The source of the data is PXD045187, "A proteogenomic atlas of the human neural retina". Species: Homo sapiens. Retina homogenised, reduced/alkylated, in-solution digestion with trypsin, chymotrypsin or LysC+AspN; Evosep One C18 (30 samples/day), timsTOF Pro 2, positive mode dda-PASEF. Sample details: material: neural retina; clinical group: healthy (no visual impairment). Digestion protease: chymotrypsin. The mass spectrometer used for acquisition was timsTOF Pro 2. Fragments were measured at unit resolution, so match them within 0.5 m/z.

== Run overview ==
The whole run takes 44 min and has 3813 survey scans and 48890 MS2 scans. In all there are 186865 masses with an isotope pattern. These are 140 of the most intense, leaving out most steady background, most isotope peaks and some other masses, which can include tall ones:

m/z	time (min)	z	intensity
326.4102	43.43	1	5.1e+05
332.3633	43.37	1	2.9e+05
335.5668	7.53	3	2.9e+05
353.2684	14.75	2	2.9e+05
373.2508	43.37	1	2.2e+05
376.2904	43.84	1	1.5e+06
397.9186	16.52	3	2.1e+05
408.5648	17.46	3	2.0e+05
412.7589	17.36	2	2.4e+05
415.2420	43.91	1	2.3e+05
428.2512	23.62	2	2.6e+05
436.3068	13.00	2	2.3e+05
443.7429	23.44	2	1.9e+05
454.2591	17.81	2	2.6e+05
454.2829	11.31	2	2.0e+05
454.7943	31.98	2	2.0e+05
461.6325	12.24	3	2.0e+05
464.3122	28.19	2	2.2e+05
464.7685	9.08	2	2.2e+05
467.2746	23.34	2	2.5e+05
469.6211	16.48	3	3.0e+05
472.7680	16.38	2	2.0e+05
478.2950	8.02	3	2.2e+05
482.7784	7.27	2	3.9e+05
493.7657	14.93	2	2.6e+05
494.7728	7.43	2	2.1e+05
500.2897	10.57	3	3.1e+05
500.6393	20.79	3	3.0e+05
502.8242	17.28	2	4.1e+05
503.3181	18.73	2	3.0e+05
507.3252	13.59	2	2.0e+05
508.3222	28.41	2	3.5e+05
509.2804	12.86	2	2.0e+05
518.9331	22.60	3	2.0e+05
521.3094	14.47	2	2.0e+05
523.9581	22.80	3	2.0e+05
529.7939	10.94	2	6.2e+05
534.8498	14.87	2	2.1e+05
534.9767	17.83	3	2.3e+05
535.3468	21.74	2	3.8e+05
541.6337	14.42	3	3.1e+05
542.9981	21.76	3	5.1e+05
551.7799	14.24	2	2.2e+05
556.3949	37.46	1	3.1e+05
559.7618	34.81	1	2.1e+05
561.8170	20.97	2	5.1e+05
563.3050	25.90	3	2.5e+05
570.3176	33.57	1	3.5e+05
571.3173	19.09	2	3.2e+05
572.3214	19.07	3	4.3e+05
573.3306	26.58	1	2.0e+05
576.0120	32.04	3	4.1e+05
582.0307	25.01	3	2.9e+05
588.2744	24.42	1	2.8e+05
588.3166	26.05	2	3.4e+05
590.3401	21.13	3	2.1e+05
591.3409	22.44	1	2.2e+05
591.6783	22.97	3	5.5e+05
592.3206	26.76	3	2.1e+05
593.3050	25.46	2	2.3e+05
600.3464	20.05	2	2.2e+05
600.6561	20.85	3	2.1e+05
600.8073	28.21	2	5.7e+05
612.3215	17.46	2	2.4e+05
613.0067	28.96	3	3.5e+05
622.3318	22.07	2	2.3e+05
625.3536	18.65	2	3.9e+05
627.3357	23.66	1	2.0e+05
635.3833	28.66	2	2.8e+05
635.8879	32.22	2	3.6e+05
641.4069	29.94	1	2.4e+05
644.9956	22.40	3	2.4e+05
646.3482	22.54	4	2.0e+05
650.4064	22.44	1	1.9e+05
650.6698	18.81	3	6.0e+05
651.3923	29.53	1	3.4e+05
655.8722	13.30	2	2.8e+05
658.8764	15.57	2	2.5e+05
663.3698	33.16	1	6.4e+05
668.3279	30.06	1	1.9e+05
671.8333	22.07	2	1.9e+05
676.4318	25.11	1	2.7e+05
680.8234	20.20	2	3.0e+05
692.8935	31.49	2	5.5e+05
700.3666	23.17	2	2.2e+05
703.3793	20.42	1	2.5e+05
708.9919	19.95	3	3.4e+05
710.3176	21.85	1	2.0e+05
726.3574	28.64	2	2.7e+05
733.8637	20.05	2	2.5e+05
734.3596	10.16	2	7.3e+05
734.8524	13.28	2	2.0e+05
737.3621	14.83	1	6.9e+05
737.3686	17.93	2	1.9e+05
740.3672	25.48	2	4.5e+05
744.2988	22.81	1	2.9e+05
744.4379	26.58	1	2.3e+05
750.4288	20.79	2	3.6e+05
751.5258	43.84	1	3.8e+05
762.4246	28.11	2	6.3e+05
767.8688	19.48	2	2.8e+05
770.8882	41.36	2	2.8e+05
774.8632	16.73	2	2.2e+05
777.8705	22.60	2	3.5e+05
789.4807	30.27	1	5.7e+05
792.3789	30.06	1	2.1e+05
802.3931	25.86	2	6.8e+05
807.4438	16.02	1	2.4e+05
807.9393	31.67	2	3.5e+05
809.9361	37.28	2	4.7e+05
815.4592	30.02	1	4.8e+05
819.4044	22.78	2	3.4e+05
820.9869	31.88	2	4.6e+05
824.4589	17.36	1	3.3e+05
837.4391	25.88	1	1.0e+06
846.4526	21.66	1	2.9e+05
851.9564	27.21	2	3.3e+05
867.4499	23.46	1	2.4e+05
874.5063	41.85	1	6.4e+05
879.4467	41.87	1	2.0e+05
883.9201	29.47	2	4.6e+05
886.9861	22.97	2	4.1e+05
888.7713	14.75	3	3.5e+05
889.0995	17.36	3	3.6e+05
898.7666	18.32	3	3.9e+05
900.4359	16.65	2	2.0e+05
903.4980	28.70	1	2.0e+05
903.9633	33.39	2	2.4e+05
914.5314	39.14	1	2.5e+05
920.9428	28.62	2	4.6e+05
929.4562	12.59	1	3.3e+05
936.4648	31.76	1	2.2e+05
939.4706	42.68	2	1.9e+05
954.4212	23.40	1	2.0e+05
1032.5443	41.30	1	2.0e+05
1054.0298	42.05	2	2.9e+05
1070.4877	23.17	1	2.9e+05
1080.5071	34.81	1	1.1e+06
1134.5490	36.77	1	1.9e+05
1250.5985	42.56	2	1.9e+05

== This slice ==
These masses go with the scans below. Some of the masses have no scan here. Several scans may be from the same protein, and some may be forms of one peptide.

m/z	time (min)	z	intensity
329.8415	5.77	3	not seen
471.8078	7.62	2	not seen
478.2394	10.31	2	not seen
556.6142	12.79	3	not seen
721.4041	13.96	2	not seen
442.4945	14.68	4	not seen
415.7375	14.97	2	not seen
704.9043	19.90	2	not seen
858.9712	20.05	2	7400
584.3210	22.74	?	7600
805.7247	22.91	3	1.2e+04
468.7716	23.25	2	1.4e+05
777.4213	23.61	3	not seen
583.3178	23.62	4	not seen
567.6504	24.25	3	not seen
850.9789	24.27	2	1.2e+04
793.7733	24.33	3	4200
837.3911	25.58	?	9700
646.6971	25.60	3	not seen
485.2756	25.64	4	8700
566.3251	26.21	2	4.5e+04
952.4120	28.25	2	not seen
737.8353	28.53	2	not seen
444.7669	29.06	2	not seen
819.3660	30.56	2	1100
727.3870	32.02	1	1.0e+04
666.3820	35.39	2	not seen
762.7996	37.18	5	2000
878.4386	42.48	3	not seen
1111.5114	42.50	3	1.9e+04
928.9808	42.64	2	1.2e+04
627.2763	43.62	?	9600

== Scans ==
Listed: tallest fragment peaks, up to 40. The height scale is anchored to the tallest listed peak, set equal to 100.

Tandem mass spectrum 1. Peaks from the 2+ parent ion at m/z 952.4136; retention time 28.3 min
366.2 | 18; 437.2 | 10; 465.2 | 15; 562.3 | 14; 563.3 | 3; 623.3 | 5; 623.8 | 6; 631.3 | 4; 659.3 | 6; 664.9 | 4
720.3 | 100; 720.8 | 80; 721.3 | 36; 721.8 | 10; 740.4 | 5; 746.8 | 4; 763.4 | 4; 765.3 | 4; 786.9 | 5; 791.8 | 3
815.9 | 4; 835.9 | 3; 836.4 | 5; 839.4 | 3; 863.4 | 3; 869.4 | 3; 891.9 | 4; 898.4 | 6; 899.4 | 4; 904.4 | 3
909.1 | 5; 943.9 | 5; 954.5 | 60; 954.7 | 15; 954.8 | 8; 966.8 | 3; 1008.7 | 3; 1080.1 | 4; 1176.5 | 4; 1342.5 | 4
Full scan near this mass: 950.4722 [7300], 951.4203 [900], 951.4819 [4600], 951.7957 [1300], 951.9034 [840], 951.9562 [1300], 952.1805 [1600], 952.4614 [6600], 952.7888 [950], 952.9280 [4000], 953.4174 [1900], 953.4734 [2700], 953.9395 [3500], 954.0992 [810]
Peak labels:
904.4: y7
623.3: y10++
1342.5: y11
720.3: y12++
909.1: y15++
366.2: b3
465.2: b4
562.3: b5
659.3: b6
437.2: a4
631.3: a6
Interpretation: SYDVPPPPM[Oxidation]EPDHPFY
Conf.: 90%
Source protein: Phosphoglycerate mutase 1 (PGAM1, P18669) (or a close relative)

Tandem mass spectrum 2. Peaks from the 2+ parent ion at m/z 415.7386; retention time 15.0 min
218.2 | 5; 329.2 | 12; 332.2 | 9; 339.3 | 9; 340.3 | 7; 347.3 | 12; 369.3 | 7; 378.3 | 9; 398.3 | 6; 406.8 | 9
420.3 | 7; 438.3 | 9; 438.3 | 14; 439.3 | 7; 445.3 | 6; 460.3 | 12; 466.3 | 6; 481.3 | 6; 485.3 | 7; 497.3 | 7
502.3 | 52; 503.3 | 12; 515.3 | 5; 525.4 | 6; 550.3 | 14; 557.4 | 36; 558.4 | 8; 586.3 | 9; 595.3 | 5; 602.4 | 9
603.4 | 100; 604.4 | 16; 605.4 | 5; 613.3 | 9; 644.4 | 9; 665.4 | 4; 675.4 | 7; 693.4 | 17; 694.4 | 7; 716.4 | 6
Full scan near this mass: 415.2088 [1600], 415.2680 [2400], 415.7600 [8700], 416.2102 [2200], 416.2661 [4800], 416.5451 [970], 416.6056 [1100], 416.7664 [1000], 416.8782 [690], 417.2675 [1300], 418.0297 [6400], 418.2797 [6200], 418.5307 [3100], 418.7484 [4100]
Peak labels:
218.2: y2
332.2: y3
445.3: y4
502.3: y5
603.4: y6
716.4: y7
329.2: b4
613.3: b7
485.3: y5-NH3
586.3: y6-NH3
481.3: b6-H2O
595.3: b7-H2O
406.8: precursor-H2O++
503.3: y5 isotope
604.4: y6 isotope
Interpretation: GGLTGLNKA
Conf.: 98%
Source protein: Phosphoglycerate mutase 1 (PGAM1, P18669) (or a close relative)

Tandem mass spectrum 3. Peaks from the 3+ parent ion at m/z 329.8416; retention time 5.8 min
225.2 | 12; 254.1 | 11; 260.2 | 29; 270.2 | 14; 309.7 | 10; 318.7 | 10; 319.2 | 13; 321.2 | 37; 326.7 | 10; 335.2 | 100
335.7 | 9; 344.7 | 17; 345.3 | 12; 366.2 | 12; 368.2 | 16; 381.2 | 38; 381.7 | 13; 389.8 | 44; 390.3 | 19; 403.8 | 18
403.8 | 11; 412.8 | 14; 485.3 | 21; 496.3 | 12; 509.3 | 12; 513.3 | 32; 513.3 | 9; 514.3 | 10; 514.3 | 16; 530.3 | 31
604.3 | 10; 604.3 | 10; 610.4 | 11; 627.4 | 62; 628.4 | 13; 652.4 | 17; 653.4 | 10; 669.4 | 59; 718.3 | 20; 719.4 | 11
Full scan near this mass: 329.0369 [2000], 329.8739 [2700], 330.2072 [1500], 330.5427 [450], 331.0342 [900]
Peak labels:
319.2: y2
604.3: y4
718.3: y5
270.2: b2
513.3: b4
669.4: b5
335.2: b5++
403.8: b6++
366.2: b3-H2O
719.4: y5 isotope
Interpretation: RLNERHY
Conf.: 99%
Source protein: Phosphoglycerate mutase 1 (PGAM1, P18669) (or a close relative)

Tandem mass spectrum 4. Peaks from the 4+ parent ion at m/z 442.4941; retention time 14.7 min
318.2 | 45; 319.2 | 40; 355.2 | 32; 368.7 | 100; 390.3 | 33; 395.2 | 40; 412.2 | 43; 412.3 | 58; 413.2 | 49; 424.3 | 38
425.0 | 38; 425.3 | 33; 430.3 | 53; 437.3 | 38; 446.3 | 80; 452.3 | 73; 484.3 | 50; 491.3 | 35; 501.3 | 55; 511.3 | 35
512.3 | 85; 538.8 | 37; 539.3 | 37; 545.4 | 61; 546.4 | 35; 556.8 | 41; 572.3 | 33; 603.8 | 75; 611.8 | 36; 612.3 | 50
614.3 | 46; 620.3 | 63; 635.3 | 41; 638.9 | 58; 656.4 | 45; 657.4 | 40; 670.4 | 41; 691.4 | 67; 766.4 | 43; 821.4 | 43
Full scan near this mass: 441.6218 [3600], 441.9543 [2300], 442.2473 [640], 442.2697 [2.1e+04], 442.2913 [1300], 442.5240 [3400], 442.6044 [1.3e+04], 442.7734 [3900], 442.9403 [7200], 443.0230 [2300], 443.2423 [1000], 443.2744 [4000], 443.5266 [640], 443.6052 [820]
Peak labels:
318.2: y2
446.3: y3
545.4: y4
430.3: b4
501.3: b5
572.3: b6
512.3: b10++
611.8: b12++
Interpretation: KAETAAKHGEAQVKIW
Conf.: 99%
Source protein: Phosphoglycerate mutase 1 (PGAM1, P18669) (or a close relative)

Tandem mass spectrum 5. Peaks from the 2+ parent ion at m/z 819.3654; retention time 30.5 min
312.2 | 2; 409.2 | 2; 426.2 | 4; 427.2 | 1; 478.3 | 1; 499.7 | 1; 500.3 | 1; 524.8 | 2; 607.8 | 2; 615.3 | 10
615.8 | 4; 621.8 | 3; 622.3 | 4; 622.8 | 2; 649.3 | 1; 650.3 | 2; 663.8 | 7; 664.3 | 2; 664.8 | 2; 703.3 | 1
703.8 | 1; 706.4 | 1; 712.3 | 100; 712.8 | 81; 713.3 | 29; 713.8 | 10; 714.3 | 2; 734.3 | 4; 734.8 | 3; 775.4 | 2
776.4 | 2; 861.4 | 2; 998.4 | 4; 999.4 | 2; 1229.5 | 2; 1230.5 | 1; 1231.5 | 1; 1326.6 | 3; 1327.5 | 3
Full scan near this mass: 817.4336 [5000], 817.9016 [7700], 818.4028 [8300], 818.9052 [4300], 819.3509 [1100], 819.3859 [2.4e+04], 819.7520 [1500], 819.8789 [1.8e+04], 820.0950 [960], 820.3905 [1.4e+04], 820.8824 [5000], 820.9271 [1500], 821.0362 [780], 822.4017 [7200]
Peak labels:
426.2: y3
775.4: y6
1229.5: y10
615.3: y10++
1326.6: y11
663.8: y11++
712.3: y12++
312.2: b3
409.2: b4
734.3: b7
427.2: y3 isotope
1230.5: y10 isotope
1327.5: y11 isotope
Interpretation: DVPPPPMEPDHPFY
Conf.: 90%
Source protein: Phosphoglycerate mutase 1 (PGAM1, P18669) (or a close relative)

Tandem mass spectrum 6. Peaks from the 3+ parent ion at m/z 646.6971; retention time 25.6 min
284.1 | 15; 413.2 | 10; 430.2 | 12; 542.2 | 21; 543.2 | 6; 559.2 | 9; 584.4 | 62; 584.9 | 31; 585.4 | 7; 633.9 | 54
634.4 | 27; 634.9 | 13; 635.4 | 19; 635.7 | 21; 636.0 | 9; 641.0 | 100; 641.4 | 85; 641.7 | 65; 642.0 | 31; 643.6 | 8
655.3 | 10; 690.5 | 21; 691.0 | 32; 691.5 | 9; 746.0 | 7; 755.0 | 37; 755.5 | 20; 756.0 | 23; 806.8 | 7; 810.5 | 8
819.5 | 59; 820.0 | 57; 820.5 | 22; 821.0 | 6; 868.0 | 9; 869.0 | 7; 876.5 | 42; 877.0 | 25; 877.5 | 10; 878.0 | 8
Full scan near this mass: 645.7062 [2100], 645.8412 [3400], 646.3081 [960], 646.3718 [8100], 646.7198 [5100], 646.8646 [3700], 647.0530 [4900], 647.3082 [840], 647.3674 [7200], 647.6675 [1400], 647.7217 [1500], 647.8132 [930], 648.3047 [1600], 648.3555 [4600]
Peak labels:
584.4: y10++
633.9: y11++
690.5: y12++
755.0: y13++
819.5: y14++
876.5: y15++
430.2: b3
559.2: b4
746.0: y13-H2O++
810.5: y14-H2O++
284.1: b2-NH3
413.2: b3-NH3
542.2: b4-NH3
655.3: b5-NH3
641.0: precursor-H2O+++
543.2: b4-NH3 isotope
Interpretation: WNEEIVPQIKEGKRVL
Conf.: 90%
Source protein: Phosphoglycerate mutase 1 (PGAM1, P18669) (or a close relative)

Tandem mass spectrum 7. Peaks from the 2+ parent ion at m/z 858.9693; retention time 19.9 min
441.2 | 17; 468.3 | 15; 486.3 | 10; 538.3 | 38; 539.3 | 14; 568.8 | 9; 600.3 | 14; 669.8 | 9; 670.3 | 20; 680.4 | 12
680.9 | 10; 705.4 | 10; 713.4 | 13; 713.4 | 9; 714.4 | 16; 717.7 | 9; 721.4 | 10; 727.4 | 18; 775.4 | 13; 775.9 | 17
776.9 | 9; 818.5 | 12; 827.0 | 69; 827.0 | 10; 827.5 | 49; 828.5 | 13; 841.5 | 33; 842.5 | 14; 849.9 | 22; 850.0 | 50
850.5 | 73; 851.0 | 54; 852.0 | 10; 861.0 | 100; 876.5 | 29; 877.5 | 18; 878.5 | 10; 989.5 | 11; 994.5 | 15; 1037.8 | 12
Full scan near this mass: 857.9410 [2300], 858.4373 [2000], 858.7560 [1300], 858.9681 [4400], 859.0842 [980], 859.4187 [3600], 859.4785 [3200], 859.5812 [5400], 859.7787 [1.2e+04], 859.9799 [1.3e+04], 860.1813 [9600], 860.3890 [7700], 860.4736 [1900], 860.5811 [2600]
Peak labels:
441.2: y3
538.3: y4
876.5: y7
680.4: y11++
486.3: b4
600.3: b5
713.4: b6
841.5: b7
468.3: b4-H2O
850.0: precursor-H2O++
539.3: y4 isotope
842.5: b7 isotope
877.5: y7 isotope
Interpretation: ELDKNLKPIKPM[Oxidation]QF
Conf.: 99%
Source protein: Phosphoglycerate mutase 1 (PGAM1, P18669) (or a close relative)

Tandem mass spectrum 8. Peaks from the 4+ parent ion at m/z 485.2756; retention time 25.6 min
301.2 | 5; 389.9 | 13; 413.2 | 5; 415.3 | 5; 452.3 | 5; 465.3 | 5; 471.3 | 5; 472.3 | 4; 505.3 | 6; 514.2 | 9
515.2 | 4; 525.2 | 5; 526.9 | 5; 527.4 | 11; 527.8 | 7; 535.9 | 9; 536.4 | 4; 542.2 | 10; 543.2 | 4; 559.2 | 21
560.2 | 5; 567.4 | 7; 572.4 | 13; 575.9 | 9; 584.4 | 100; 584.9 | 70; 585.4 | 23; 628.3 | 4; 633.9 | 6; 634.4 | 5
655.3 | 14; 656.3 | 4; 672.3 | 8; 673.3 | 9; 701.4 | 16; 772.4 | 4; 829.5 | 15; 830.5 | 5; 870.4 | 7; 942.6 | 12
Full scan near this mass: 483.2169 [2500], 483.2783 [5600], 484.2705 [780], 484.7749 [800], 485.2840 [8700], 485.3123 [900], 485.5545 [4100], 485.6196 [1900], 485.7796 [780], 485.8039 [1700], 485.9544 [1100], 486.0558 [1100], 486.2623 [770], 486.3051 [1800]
The same neutral mass as scan 6, at another charge and at about the same time. Recurring here: that scan's b4, y10++ and y11++.
Peak labels:
572.4: y5
701.4: y6
829.5: y7
415.3: y7++
942.6: y8
535.9: y9++
584.4: y10++
389.9: y10+++
633.9: y11++
301.2: b2
559.2: b4
672.3: b5
526.9: y9-H2O++
413.2: b3-NH3
542.2: b4-NH3
655.3: b5-NH3
543.2: b4-NH3 isotope
560.2: b4 isotope
656.3: b5-NH3 isotope
830.5: y7 isotope
Interpretation: WNEEIVPQIKEGKRVL
Conf.: 99%
Source protein: Phosphoglycerate mutase 1 (PGAM1, P18669) (or a close relative)

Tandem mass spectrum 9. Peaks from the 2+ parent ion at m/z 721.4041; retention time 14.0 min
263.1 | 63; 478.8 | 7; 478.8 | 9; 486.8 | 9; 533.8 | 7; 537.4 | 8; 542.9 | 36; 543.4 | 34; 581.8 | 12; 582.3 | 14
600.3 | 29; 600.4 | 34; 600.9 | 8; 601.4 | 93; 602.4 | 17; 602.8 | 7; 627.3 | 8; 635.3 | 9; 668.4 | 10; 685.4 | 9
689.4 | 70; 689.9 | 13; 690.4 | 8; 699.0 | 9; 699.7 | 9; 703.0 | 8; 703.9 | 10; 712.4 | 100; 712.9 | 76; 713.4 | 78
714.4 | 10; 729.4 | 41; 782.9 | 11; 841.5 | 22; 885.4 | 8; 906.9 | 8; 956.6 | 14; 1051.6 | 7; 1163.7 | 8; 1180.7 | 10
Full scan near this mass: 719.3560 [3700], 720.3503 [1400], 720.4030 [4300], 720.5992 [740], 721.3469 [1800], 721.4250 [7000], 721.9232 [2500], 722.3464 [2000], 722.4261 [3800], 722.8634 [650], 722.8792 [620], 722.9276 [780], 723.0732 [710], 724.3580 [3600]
Against scan 7, this peptide measures about 275.13 Da lighter. Recurring here: scan 7's b5 and b7. Moved by the same mass, divided by the ion's charge: scan 7's y4 to 263.1 (y2 here), y7 to 601.4 (y5 here), y11++ to 542.9 (y9++ here).
Peak labels:
263.1: y2
601.4: y5
729.4: y6
956.6: y8
478.8: y8++
542.9: y9++
600.4: b5
841.5: b7
1051.6: b9
582.3: b5-H2O
685.4: a6
712.4: precursor-H2O++
602.4: y5 isotope
Interpretation: ELDKNLKPIKPM[Oxidation]
Conf.: 99%
Source protein: Phosphoglycerate mutase 1 (PGAM1, P18669) (or a close relative)

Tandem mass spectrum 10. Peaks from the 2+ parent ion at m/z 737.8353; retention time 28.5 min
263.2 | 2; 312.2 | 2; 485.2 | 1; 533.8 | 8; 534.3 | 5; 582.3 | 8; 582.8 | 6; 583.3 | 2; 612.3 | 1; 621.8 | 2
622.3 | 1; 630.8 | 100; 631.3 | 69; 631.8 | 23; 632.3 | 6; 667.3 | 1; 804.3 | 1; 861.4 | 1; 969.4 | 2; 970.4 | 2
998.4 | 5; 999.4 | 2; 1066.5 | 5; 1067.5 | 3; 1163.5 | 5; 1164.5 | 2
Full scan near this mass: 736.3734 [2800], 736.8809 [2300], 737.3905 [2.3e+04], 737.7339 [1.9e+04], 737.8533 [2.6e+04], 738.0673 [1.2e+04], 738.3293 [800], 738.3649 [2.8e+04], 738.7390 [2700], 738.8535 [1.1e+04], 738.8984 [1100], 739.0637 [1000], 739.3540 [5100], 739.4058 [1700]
Relative to scan 5, the neutral mass is about 163.06 Da lighter. The peaks in common include scan 5's b3. Moved by the same mass, divided by the ion's charge: scan 5's y3 to 263.2 (y2 here), y6 to 612.3 (y5 here), y10 to 1066.5 (y9 here), y10++ to 533.8 (y9++ here), y11 to 1163.5 (y10 here).
Peak labels:
263.2: y2
612.3: y5
1066.5: y9
533.8: y9++
1163.5: y10
582.3: y10++
630.8: y11++
312.2: b3
1067.5: y9 isotope
1164.5: y10 isotope
Interpretation: DVPPPPMEPDHPF
Conf.: 99%
Source protein: Phosphoglycerate mutase 1 (PGAM1, P18669) (or a close relative)

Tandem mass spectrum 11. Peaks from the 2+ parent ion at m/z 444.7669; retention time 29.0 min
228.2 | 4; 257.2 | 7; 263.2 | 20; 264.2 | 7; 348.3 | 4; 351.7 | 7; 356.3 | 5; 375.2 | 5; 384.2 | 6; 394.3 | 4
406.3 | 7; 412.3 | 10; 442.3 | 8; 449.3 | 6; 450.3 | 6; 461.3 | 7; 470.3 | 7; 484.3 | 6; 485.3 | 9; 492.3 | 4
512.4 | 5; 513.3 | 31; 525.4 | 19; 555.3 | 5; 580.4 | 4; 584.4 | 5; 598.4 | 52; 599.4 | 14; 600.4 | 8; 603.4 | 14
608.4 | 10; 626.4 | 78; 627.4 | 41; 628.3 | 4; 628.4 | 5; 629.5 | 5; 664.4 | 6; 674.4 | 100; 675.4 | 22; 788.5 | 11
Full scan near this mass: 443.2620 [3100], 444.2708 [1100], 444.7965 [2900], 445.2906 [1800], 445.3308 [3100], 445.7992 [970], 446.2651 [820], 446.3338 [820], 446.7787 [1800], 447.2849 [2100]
Peak labels:
263.2: y2
603.4: y5
674.4: y6
394.3: y7++
442.3: b4
513.3: b5
626.4: b6
608.4: b6-H2O
485.3: a5
598.4: a6
627.4: b6 isotope
675.4: y6 isotope
Interpretation: TIARALPF
Conf.: 99%
Source protein: Phosphoglycerate mutase 1 (PGAM1, P18669) (or a close relative)

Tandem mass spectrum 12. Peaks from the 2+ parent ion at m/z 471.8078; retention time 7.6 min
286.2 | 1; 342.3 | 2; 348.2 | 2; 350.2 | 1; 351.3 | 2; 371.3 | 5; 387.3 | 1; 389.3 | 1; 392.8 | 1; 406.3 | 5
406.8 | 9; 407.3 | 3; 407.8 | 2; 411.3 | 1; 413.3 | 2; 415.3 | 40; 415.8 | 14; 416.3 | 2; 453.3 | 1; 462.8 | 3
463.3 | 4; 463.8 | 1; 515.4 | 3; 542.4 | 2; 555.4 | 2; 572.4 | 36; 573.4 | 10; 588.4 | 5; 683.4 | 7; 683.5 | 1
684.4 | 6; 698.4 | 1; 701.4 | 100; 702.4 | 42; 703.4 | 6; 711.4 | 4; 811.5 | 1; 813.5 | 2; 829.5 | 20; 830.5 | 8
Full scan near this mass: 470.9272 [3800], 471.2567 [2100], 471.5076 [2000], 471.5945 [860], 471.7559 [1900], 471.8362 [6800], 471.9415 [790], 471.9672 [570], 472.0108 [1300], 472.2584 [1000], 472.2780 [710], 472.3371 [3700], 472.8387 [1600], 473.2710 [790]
Relative to scan 8, this peptide measures about 995.47 Da lighter. Recurring here: that scan's y5, y6, y7 and y7++.
Peak labels:
387.3: y3
515.4: y4
572.4: y5
701.4: y6
829.5: y7
415.3: y7++
371.3: b3
683.4: y6-H2O
462.8: precursor-H2O++
573.4: y5 isotope
702.4: y6 isotope
830.5: y7 isotope
Interpretation: IKEGKRVL
Conf.: 99%
Source protein: Phosphoglycerate mutase 1 (PGAM1, P18669) (or a close relative)

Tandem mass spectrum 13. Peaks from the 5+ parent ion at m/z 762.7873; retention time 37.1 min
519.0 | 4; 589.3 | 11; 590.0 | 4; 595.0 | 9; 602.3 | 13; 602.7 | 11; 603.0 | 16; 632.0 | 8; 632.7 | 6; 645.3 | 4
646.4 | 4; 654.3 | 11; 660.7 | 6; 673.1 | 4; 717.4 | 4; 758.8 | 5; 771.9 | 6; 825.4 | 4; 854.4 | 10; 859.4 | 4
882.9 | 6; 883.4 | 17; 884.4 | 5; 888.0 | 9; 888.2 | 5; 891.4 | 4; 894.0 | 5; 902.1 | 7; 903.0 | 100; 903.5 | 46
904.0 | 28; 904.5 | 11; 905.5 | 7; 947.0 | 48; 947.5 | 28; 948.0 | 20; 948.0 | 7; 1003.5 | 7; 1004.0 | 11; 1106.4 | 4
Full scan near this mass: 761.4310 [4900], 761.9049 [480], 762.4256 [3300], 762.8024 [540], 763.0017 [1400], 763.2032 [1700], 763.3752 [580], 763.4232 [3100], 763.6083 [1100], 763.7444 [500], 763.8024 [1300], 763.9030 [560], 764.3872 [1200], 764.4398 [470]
Peak labels:
854.4: y15++
903.0: y16++
602.3: y16+++
645.3: b6
825.4: b14++
882.9: b15++
947.0: b16++
632.0: b16+++
1004.0: y26+++ or b17++
Interpretation: SNISKDRRYADLTEDQLPSC[Carbamidomethyl]ESLKDTIARALPF
Conf.: 90%
Source protein: Phosphoglycerate mutase 1 (PGAM1, P18669)

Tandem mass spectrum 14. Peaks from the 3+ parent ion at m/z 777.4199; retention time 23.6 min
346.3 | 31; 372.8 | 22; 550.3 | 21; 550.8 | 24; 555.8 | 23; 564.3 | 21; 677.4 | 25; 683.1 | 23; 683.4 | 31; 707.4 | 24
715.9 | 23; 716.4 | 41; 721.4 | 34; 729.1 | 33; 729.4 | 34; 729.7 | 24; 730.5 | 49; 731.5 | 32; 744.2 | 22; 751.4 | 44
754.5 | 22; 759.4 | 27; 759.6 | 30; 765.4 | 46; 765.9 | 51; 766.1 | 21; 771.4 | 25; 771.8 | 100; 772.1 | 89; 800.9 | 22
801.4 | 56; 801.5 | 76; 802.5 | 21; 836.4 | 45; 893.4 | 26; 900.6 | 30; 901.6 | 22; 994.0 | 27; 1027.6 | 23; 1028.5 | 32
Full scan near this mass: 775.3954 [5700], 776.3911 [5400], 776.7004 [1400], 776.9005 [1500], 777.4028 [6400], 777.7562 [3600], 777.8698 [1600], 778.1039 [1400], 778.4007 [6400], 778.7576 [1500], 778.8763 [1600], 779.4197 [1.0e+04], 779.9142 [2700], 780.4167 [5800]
Peak labels:
346.3: y3
730.5: y7
801.5: y8
900.6: y9
372.8: b7++
550.3: b10++
765.4: b14++
800.9: b15++
836.4: b16++
729.1: b21+++
715.9: b13++ or y14++
1028.5: b9 or b20++
771.8: precursor-H2O+++
802.5: y8 isotope
901.6: y9 isotope
Interpretation: LGDEETVRKAMEAVAAQGKAKK
Conf.: 90%
Source protein: Phosphoglycerate mutase 1 (PGAM1, P18669)

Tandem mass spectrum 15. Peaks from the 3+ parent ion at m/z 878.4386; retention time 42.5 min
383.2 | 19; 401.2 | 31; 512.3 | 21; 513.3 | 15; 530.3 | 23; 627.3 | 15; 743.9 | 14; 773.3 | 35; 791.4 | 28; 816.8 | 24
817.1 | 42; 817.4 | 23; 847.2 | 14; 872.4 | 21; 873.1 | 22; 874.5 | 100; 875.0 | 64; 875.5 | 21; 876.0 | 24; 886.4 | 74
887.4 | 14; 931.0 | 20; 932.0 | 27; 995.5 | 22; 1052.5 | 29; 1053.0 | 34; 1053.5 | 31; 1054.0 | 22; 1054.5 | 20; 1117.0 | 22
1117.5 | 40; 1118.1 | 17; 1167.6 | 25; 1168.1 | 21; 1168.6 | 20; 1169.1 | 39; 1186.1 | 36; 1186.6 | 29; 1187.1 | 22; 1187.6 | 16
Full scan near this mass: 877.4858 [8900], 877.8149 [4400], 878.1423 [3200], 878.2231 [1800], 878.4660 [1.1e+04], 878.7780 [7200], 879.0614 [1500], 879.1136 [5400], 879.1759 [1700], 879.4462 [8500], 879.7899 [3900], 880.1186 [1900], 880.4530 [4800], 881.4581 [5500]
Peak labels:
874.5: y16++
931.0: y17++
995.5: y18++
1053.0: y19++
1117.5: y20++
1167.6: y21++
401.2: b4
530.3: b5
773.3: b7
886.4: b8
1186.1: b22++
791.4: b22+++
383.2: b4-H2O
512.3: b5-H2O
627.3: b6-H2O
1053.5: b10-NH3
872.4: precursor-H2O+++
887.4: b8 isotope
Interpretation: ADLTEDQLPSCESLKDTIARALPF
Conf.: 90%
Source protein: Phosphoglycerate mutase 1 (PGAM1, P18669)

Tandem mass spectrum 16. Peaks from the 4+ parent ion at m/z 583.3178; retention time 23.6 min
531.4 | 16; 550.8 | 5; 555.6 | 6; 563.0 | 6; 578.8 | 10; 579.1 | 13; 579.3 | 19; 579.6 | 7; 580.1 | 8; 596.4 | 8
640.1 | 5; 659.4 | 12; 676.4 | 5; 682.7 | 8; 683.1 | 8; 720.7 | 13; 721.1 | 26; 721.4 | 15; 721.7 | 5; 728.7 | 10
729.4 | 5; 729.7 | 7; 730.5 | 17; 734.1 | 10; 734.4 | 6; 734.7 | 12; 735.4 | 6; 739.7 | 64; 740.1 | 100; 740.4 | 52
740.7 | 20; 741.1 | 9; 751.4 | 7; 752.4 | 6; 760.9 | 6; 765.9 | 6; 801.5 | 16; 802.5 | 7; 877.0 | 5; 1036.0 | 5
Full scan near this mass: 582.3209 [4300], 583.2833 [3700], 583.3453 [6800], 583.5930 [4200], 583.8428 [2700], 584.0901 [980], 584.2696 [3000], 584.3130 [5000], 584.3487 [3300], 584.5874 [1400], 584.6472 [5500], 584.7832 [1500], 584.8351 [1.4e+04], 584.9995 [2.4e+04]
Peak labels:
531.4: y5
659.4: y6
730.5: y7
801.5: y8
596.4: y17+++
721.1: y20+++
740.1: y21+++
579.1: precursor-H2O++++
802.5: y8 isotope
Interpretation: LGDEETVRKAMEAVAAQGKAKK
Conf.: 99%
Source protein: Phosphoglycerate mutase 1 (PGAM1, P18669)

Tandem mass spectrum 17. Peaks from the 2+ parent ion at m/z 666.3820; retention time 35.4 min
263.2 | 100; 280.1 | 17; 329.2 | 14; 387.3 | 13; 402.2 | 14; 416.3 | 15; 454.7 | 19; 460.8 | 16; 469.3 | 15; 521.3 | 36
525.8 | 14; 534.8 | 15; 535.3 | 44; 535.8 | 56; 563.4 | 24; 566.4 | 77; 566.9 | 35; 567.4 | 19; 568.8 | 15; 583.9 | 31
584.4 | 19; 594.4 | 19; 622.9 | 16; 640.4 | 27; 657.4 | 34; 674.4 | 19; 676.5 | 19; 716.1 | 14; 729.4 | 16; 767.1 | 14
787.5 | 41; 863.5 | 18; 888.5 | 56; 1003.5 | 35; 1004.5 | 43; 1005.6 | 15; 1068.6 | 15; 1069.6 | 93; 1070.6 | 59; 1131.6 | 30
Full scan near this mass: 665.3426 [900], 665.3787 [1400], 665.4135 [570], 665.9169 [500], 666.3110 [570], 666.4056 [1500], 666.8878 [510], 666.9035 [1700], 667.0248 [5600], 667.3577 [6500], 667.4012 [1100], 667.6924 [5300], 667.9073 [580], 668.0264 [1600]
Against scan 11, this peptide measures about 443.23 Da heavier. Recurring here: that scan's y2 and y6. Shifted by that mass: scan 11's b6 to 1069.6 (b10 here).
Peak labels:
263.2: y2
674.4: y6
787.5: y7
888.5: y8
1003.5: y9
1131.6: y10
566.4: y10++
622.9: y11++
329.2: b3
729.4: b7
1069.6: b10
535.3: b10++
583.9: b11++
640.4: b6-H2O
416.3: a4
657.4: precursor-H2O++
1070.6: b10 isotope
Interpretation: SLKDTIARALPF
Conf.: 90%
Source protein: Phosphoglycerate mutase 1 (PGAM1, P18669) (or a close relative)

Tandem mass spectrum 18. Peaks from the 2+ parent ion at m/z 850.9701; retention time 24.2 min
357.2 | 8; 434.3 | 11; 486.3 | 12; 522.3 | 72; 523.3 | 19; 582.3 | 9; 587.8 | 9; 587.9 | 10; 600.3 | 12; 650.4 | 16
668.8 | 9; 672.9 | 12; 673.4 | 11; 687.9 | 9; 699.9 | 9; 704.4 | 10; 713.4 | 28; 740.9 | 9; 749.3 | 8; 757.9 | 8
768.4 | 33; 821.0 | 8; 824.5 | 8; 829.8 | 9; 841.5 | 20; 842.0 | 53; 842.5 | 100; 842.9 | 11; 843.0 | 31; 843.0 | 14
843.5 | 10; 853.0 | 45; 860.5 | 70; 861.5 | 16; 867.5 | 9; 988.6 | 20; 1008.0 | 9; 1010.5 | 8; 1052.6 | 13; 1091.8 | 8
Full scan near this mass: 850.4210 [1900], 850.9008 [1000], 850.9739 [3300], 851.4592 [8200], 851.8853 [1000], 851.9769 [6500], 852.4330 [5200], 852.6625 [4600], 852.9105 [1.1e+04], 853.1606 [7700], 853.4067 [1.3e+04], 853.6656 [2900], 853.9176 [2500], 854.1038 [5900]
Against scan 7, the neutral mass is about 16.00 Da lighter. Shared peaks include that scan's b4, b5, b6 and b7. Moved by the same mass: that scan's y4 to 522.3, y7 to 860.5.
Peak labels:
522.3: y4
650.4: y5
860.5: y7
988.6: y8
486.3: b4
600.3: b5
713.4: b6
841.5: b7
704.4: b12++
768.4: b13++
582.3: b5-H2O
824.5: b7-NH3
842.0: precursor-H2O++
523.3: y4 isotope
861.5: y7 isotope
Interpretation: ELDKNLKPIKPMQF
Conf.: 99%
Source protein: Phosphoglycerate mutase 1 (PGAM1, P18669) (or a close relative)

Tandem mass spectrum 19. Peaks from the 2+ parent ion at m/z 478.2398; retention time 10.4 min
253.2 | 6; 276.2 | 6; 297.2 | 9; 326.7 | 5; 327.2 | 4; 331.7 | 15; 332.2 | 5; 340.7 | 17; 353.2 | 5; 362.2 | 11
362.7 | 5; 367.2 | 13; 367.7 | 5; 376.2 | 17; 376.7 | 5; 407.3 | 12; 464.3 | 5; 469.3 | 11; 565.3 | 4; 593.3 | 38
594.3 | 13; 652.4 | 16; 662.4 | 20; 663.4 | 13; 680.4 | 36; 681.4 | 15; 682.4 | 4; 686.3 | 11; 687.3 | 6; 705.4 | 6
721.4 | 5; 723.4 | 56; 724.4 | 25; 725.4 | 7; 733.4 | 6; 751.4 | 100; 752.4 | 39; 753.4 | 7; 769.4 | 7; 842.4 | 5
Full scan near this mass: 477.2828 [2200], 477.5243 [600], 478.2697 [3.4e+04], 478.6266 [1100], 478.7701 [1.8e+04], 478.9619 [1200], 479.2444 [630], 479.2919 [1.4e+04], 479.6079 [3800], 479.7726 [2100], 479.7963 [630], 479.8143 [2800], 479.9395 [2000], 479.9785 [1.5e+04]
Peak labels:
276.2: y2
686.3: y6
842.4: y7
407.3: b3
464.3: b4
593.3: b5
297.2: b5++
680.4: b6
340.7: b6++
751.4: b7
376.2: b7++
253.2: b2-NH3
662.4: b6-H2O
733.4: b7-H2O
565.3: a5
652.4: a6
723.4: a7
469.3: precursor-H2O++
594.3: b5 isotope
681.4: b6 isotope
687.3: y6 isotope
752.4: b7 isotope
Interpretation: IRHGESAW
Conf.: 99%
Source protein: Phosphoglycerate mutase 1 (PGAM1, P18669)

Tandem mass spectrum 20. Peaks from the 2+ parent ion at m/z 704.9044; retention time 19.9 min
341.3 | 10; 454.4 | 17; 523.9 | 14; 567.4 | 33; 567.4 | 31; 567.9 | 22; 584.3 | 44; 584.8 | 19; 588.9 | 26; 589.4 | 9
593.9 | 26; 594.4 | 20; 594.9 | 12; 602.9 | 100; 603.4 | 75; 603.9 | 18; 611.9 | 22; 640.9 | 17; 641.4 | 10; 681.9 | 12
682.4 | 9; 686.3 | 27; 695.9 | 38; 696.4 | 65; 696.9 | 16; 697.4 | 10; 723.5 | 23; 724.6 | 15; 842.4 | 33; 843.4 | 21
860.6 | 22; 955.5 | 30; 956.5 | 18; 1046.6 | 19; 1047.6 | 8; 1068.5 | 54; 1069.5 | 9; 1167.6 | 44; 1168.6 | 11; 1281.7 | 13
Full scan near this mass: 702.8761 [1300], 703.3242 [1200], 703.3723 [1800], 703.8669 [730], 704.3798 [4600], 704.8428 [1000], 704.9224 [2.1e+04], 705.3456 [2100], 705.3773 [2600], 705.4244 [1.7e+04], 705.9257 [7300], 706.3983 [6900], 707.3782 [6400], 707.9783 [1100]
Relative to scan 19, this peptide measures about 453.33 Da heavier. Recurring here: scan 19's y6 and y7. Shifted by that mass, divided by the ion's charge: that scan's b3 to 860.6 (b7 here), b5 to 1046.6 (b9 here), b5++ to 523.9 (b9++ here), b7++ to 602.9 (b11++ here).
Peak labels:
686.3: y6
842.4: y7
955.5: y8
1068.5: y9
1167.6: y10
584.3: y10++
640.9: y11++
341.3: b3
454.4: b4
567.4: b5
723.5: b6
860.6: b7
1046.6: b9
523.9: b9++
602.9: b11++
695.9: precursor-H2O++
843.4: y7 isotope
956.5: y8 isotope
1047.6: b9 isotope
1069.5: y9 isotope
1168.6: y10 isotope
Interpretation: KLVLIRHGESAW
Conf.: 99%
Source protein: Phosphoglycerate mutase 1 (PGAM1, P18669)

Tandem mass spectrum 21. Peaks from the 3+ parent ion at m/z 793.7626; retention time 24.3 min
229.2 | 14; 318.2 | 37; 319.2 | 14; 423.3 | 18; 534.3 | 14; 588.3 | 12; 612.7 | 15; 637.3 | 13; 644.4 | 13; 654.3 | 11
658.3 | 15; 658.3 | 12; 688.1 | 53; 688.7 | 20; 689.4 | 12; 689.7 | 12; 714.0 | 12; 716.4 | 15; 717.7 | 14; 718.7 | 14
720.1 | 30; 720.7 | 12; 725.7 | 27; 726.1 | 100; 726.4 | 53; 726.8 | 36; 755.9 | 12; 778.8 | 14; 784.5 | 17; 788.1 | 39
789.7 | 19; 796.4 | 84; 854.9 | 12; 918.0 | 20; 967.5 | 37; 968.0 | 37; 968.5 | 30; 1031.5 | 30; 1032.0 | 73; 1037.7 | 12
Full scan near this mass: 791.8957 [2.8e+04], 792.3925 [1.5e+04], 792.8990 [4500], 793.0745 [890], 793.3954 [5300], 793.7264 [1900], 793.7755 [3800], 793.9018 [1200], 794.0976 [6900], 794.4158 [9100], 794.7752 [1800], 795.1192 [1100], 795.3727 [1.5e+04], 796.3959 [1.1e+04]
Peak labels:
318.2: y2
534.3: y9++
423.3: y11+++
720.1: y13++
755.9: y21+++
918.0: b19++
612.7: b19+++
967.5: b20++
1032.0: b21++
688.1: b21+++
726.4: y6-H2O
716.4: b15-H2O++
725.7: b15++ or b22+++
784.5: y14++ or a9
788.1: precursor-H2O+++
Interpretation: GGLTGLNKAETAAKHGEAQVKIW
Conf.: 90%
Source protein: Phosphoglycerate mutase 1 (PGAM1, P18669) (or a close relative)

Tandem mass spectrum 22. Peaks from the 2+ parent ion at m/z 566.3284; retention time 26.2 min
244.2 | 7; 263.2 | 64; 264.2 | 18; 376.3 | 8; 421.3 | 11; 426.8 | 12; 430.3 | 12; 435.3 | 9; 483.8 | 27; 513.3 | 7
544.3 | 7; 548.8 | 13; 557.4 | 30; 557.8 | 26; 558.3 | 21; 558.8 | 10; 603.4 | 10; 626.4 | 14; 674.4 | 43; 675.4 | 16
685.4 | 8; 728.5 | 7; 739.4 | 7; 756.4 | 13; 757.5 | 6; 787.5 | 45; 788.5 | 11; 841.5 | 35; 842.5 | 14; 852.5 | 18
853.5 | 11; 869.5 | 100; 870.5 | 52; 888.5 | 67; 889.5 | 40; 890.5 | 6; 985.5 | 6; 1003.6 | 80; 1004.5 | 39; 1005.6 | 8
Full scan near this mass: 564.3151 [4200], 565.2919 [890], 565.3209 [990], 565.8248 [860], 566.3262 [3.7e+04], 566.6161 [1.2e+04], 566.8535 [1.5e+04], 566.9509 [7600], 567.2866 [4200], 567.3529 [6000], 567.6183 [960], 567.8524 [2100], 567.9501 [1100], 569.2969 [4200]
Against scan 17, this peptide measures about 200.11 Da lighter. The peaks in common include scan 17's y2, y6, y7, y8 and y9. Moved by the same mass, divided by the ion's charge: that scan's b10 to 869.5 (b8 here), b10++ to 435.3 (b8++ here), b11++ to 483.8 (b9++ here).
Peak labels:
263.2: y2
376.3: y3
603.4: y5
674.4: y6
787.5: y7
888.5: y8
1003.6: y9
244.2: b2
685.4: b6
756.4: b7
869.5: b8
435.3: b8++
483.8: b9++
985.5: y9-H2O
739.4: b7-NH3
852.5: b8-NH3
430.3: a4
728.5: a7
557.4: precursor-H2O++
675.4: y6 isotope
757.5: b7 isotope
788.5: y7 isotope
853.5: b8-NH3 isotope
870.5: b8 isotope
889.5: y8 isotope
1004.5: y9 isotope
Interpretation: KDTIARALPF
Conf.: 99%
Source protein: Phosphoglycerate mutase 1 (PGAM1, P18669) (or a close relative)

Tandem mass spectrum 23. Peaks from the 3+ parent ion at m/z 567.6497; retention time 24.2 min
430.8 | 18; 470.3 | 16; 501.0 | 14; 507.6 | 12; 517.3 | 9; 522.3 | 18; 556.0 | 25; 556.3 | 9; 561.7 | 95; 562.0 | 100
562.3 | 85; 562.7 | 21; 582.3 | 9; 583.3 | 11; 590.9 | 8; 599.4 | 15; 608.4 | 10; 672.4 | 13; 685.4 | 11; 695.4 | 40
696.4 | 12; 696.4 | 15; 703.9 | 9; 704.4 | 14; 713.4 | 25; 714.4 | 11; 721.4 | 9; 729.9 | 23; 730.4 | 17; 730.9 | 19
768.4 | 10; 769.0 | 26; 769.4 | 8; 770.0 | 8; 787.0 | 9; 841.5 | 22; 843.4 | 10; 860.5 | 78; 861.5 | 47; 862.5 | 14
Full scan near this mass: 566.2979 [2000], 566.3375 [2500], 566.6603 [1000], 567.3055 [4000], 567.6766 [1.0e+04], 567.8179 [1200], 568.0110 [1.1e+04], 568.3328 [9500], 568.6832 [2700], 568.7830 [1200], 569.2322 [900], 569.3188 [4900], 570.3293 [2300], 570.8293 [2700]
The same neutral mass as scan 18, at another charge and at about the same time. Recurring here: that scan's b6, b7, b12++, b13++, y4 and y7.
Peak labels:
522.3: y4
860.5: y7
430.8: y7++
608.4: y10++
672.4: y11++
729.9: y12++
713.4: b6
841.5: b7
704.4: b12++
768.4: b13++
583.3: b5-NH3
695.4: b6-H2O or b12-H2O++
562.0: precursor-H2O+++
714.4: b6 isotope
861.5: y7 isotope
Interpretation: ELDKNLKPIKPMQF
Conf.: 99%
Source protein: Phosphoglycerate mutase 1 (PGAM1, P18669) (or a close relative)

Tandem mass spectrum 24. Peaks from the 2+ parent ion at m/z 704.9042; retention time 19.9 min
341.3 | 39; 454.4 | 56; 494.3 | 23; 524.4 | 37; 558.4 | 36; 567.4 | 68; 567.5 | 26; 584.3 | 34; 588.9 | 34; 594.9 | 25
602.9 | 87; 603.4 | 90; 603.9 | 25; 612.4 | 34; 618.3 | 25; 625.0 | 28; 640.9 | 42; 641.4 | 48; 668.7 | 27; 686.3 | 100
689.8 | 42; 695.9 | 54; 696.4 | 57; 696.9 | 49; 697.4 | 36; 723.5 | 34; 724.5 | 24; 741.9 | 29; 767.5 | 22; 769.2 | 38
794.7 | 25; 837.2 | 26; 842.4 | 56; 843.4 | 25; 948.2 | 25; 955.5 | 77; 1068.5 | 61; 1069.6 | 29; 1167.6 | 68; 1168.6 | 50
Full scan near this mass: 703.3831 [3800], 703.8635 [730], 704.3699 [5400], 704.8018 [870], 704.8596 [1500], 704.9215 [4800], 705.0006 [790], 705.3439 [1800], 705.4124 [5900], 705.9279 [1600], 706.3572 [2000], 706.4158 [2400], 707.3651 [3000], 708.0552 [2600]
The same precursor as scan 20 and at about the same time. Shared peaks include scan 20's b11++, y6, y7, y8, y9, y10, y10++ and y11++.
Peak labels:
686.3: y6
842.4: y7
955.5: y8
1068.5: y9
1167.6: y10
584.3: y10++
640.9: y11++
341.3: b3
454.4: b4
567.4: b5
723.5: b6
602.9: b11++
695.9: precursor-H2O++
843.4: y7 isotope
1069.6: y9 isotope
1168.6: y10 isotope
Interpretation: KLVLIRHGESAW
Conf.: 99%
Source protein: Phosphoglycerate mutase 1 (PGAM1, P18669)

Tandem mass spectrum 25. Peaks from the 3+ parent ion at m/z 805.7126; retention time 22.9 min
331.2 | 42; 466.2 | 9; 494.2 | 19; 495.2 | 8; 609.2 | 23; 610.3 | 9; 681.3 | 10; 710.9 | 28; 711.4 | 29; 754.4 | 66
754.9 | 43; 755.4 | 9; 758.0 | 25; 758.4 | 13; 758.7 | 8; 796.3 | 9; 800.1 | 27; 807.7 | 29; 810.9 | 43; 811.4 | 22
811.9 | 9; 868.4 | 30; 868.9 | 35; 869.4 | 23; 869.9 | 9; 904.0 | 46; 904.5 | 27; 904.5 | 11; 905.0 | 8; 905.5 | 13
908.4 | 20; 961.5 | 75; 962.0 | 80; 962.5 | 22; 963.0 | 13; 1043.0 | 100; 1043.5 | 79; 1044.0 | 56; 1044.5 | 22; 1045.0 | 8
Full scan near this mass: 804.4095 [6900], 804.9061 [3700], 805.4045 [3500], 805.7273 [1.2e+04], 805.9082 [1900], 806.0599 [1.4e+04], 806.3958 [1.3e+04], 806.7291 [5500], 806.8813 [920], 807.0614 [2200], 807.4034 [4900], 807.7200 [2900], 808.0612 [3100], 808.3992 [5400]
Peak labels:
710.9: y14++
754.4: y15++
810.9: y16++
868.4: y17++
904.0: y18++
962.0: y19++
758.0: y21+++
494.2: b4
609.2: b5
908.4: b8
466.2: a4
331.2: y3 or b3
1043.0: y20++ or b20++
495.2: b4 isotope
610.3: b5 isotope
Interpretation: SGWYDADLSPAGHEEAKRGGQAL
Conf.: 90%
Source protein: Phosphoglycerate mutase 1 (PGAM1, P18669)

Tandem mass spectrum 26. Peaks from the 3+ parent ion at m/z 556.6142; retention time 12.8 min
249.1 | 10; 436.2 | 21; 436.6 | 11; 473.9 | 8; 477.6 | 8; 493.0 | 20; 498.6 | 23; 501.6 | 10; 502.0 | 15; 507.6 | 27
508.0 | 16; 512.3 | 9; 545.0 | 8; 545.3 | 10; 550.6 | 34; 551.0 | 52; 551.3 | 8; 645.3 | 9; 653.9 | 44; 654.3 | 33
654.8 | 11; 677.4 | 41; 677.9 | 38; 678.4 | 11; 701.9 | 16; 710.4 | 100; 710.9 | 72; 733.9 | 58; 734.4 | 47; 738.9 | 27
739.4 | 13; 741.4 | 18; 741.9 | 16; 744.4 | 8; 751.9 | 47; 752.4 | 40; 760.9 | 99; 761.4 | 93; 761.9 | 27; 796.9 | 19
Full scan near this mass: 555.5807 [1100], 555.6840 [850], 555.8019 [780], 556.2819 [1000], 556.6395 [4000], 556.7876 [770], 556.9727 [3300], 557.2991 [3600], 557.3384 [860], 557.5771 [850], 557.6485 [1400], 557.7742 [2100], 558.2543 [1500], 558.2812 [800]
Peak labels:
249.1: y2
677.4: y11++
733.9: y12++
645.3: b6
653.9: b11++
710.4: b12++
760.9: b13++
512.3: y8++ or b5-H2O
551.0: precursor-H2O+++
Interpretation: SNISKDRRYADLTE
Conf.: 99%
Source protein: Phosphoglycerate mutase 1 (PGAM1, P18669) (or a close relative)

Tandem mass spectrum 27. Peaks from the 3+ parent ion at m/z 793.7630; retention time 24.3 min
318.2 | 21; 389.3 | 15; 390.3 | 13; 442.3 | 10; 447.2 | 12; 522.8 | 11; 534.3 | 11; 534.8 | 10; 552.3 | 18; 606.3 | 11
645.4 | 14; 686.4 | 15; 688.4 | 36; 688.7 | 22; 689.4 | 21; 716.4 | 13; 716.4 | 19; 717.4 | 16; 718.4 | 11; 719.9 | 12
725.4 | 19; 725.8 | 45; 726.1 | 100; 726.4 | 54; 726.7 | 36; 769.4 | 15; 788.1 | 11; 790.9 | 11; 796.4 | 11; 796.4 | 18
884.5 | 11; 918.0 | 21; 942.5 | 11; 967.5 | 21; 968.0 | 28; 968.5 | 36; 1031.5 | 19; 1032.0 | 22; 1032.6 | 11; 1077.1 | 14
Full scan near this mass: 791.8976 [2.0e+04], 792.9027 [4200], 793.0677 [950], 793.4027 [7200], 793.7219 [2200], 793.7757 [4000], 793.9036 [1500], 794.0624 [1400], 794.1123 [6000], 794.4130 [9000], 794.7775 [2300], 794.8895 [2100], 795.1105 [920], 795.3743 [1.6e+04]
Same precursor as scan 21 and at about the same time. Recurring here: that scan's b19++, b20++, b21++, b21+++, y2, y9++ and y13++.
Peak labels:
318.2: y2
534.3: y9++
719.9: y13++
1077.1: y20++
725.4: b15++
918.0: b19++
968.0: b20++
1032.0: b21++
688.4: b21+++
726.4: y6-H2O
716.4: b15-H2O++
788.1: precursor-H2O+++
Interpretation: GGLTGLNKAETAAKHGEAQVKIW
Conf.: 90%
Source protein: Phosphoglycerate mutase 1 (PGAM1, P18669) (or a close relative)

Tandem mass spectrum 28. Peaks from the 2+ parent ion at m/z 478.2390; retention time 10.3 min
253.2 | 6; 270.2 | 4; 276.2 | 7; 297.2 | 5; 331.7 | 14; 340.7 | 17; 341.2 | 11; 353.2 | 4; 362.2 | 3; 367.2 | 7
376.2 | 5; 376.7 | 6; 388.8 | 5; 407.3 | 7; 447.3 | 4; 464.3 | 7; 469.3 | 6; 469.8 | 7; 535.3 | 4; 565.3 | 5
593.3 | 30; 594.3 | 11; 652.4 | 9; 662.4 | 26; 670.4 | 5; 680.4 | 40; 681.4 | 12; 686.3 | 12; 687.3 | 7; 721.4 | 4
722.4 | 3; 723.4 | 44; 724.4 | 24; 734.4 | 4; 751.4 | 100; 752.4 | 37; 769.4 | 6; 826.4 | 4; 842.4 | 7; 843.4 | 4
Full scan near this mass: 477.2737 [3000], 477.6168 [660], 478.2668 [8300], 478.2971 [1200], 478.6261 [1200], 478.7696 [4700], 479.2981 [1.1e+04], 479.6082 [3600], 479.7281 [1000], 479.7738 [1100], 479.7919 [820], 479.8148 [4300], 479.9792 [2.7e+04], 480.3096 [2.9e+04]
The same precursor as scan 19 and at about the same time. Recurring here: scan 19's b4, b5, b6, b6++, b7, y2, y6 and y7.
Peak labels:
276.2: y2
686.3: y6
842.4: y7
270.2: b2
407.3: b3
464.3: b4
593.3: b5
680.4: b6
340.7: b6++
751.4: b7
253.2: b2-NH3
447.3: b4-NH3
662.4: b6-H2O
331.7: b6-H2O++
734.4: b7-NH3
565.3: a5
652.4: a6
723.4: a7
469.3: precursor-H2O++
594.3: b5 isotope
681.4: b6 isotope
687.3: y6 isotope
752.4: b7 isotope
843.4: y7 isotope
Interpretation: IRHGESAW
Conf.: 99%
Source protein: Phosphoglycerate mutase 1 (PGAM1, P18669)

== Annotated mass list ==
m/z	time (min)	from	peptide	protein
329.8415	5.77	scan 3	RLNERHY	PGAM1 (or a close relative)
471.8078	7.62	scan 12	IKEGKRVL	PGAM1 (or a close relative)
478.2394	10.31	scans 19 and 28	IRHGESAW	PGAM1
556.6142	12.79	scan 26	SNISKDRRYADLTE	PGAM1 (or a close relative)
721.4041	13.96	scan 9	ELDKNLKPIKPM[Oxidation]	PGAM1 (or a close relative)
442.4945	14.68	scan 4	KAETAAKHGEAQVKIW	PGAM1 (or a close relative)
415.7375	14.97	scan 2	GGLTGLNKA	PGAM1 (or a close relative)
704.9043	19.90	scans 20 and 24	KLVLIRHGESAW	PGAM1
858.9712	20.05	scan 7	ELDKNLKPIKPM[Oxidation]QF	PGAM1 (or a close relative)
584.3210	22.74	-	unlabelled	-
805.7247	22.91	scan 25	SGWYDADLSPAGHEEAKRGGQAL	PGAM1
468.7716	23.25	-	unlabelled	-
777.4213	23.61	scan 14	LGDEETVRKAMEAVAAQGKAKK	PGAM1
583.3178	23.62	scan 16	LGDEETVRKAMEAVAAQGKAKK	PGAM1
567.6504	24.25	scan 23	ELDKNLKPIKPMQF	PGAM1 (or a close relative)
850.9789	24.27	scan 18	ELDKNLKPIKPMQF	PGAM1 (or a close relative)
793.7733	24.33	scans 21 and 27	GGLTGLNKAETAAKHGEAQVKIW	PGAM1 (or a close relative)
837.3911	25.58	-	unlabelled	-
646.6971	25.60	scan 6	WNEEIVPQIKEGKRVL	PGAM1 (or a close relative)
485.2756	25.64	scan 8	WNEEIVPQIKEGKRVL	PGAM1 (or a close relative)
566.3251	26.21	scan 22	KDTIARALPF	PGAM1 (or a close relative)
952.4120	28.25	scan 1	SYDVPPPPM[Oxidation]EPDHPFY	PGAM1 (or a close relative)
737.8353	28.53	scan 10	DVPPPPMEPDHPF	PGAM1 (or a close relative)
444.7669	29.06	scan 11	TIARALPF	PGAM1 (or a close relative)
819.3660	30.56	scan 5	DVPPPPMEPDHPFY	PGAM1 (or a close relative)
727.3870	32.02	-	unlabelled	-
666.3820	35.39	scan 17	SLKDTIARALPF	PGAM1 (or a close relative)
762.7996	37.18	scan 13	SNISKDRRYADLTEDQLPSC[Carbamidomethyl]ESLKDTIARALPF	PGAM1
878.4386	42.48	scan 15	ADLTEDQLPSCESLKDTIARALPF	PGAM1
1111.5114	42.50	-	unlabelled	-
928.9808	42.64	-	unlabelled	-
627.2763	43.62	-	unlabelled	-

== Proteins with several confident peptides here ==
- Scans 1, 2, 3, 4, 5, 6, 7, 8, 9, 10, 11, 12, 13, 14, 15, 16, 17, 18, 19, 20, 21, 22, 23, 24, 25, 26, 27 and 28: 21 peptides of Phosphoglycerate mutase 1 (PGAM1, P18669). These scans cover residues 5-16, 23-45, 86-115, 118-182 and 219-254 of its 254 residues. 15 of the peptides could also come from a close relative.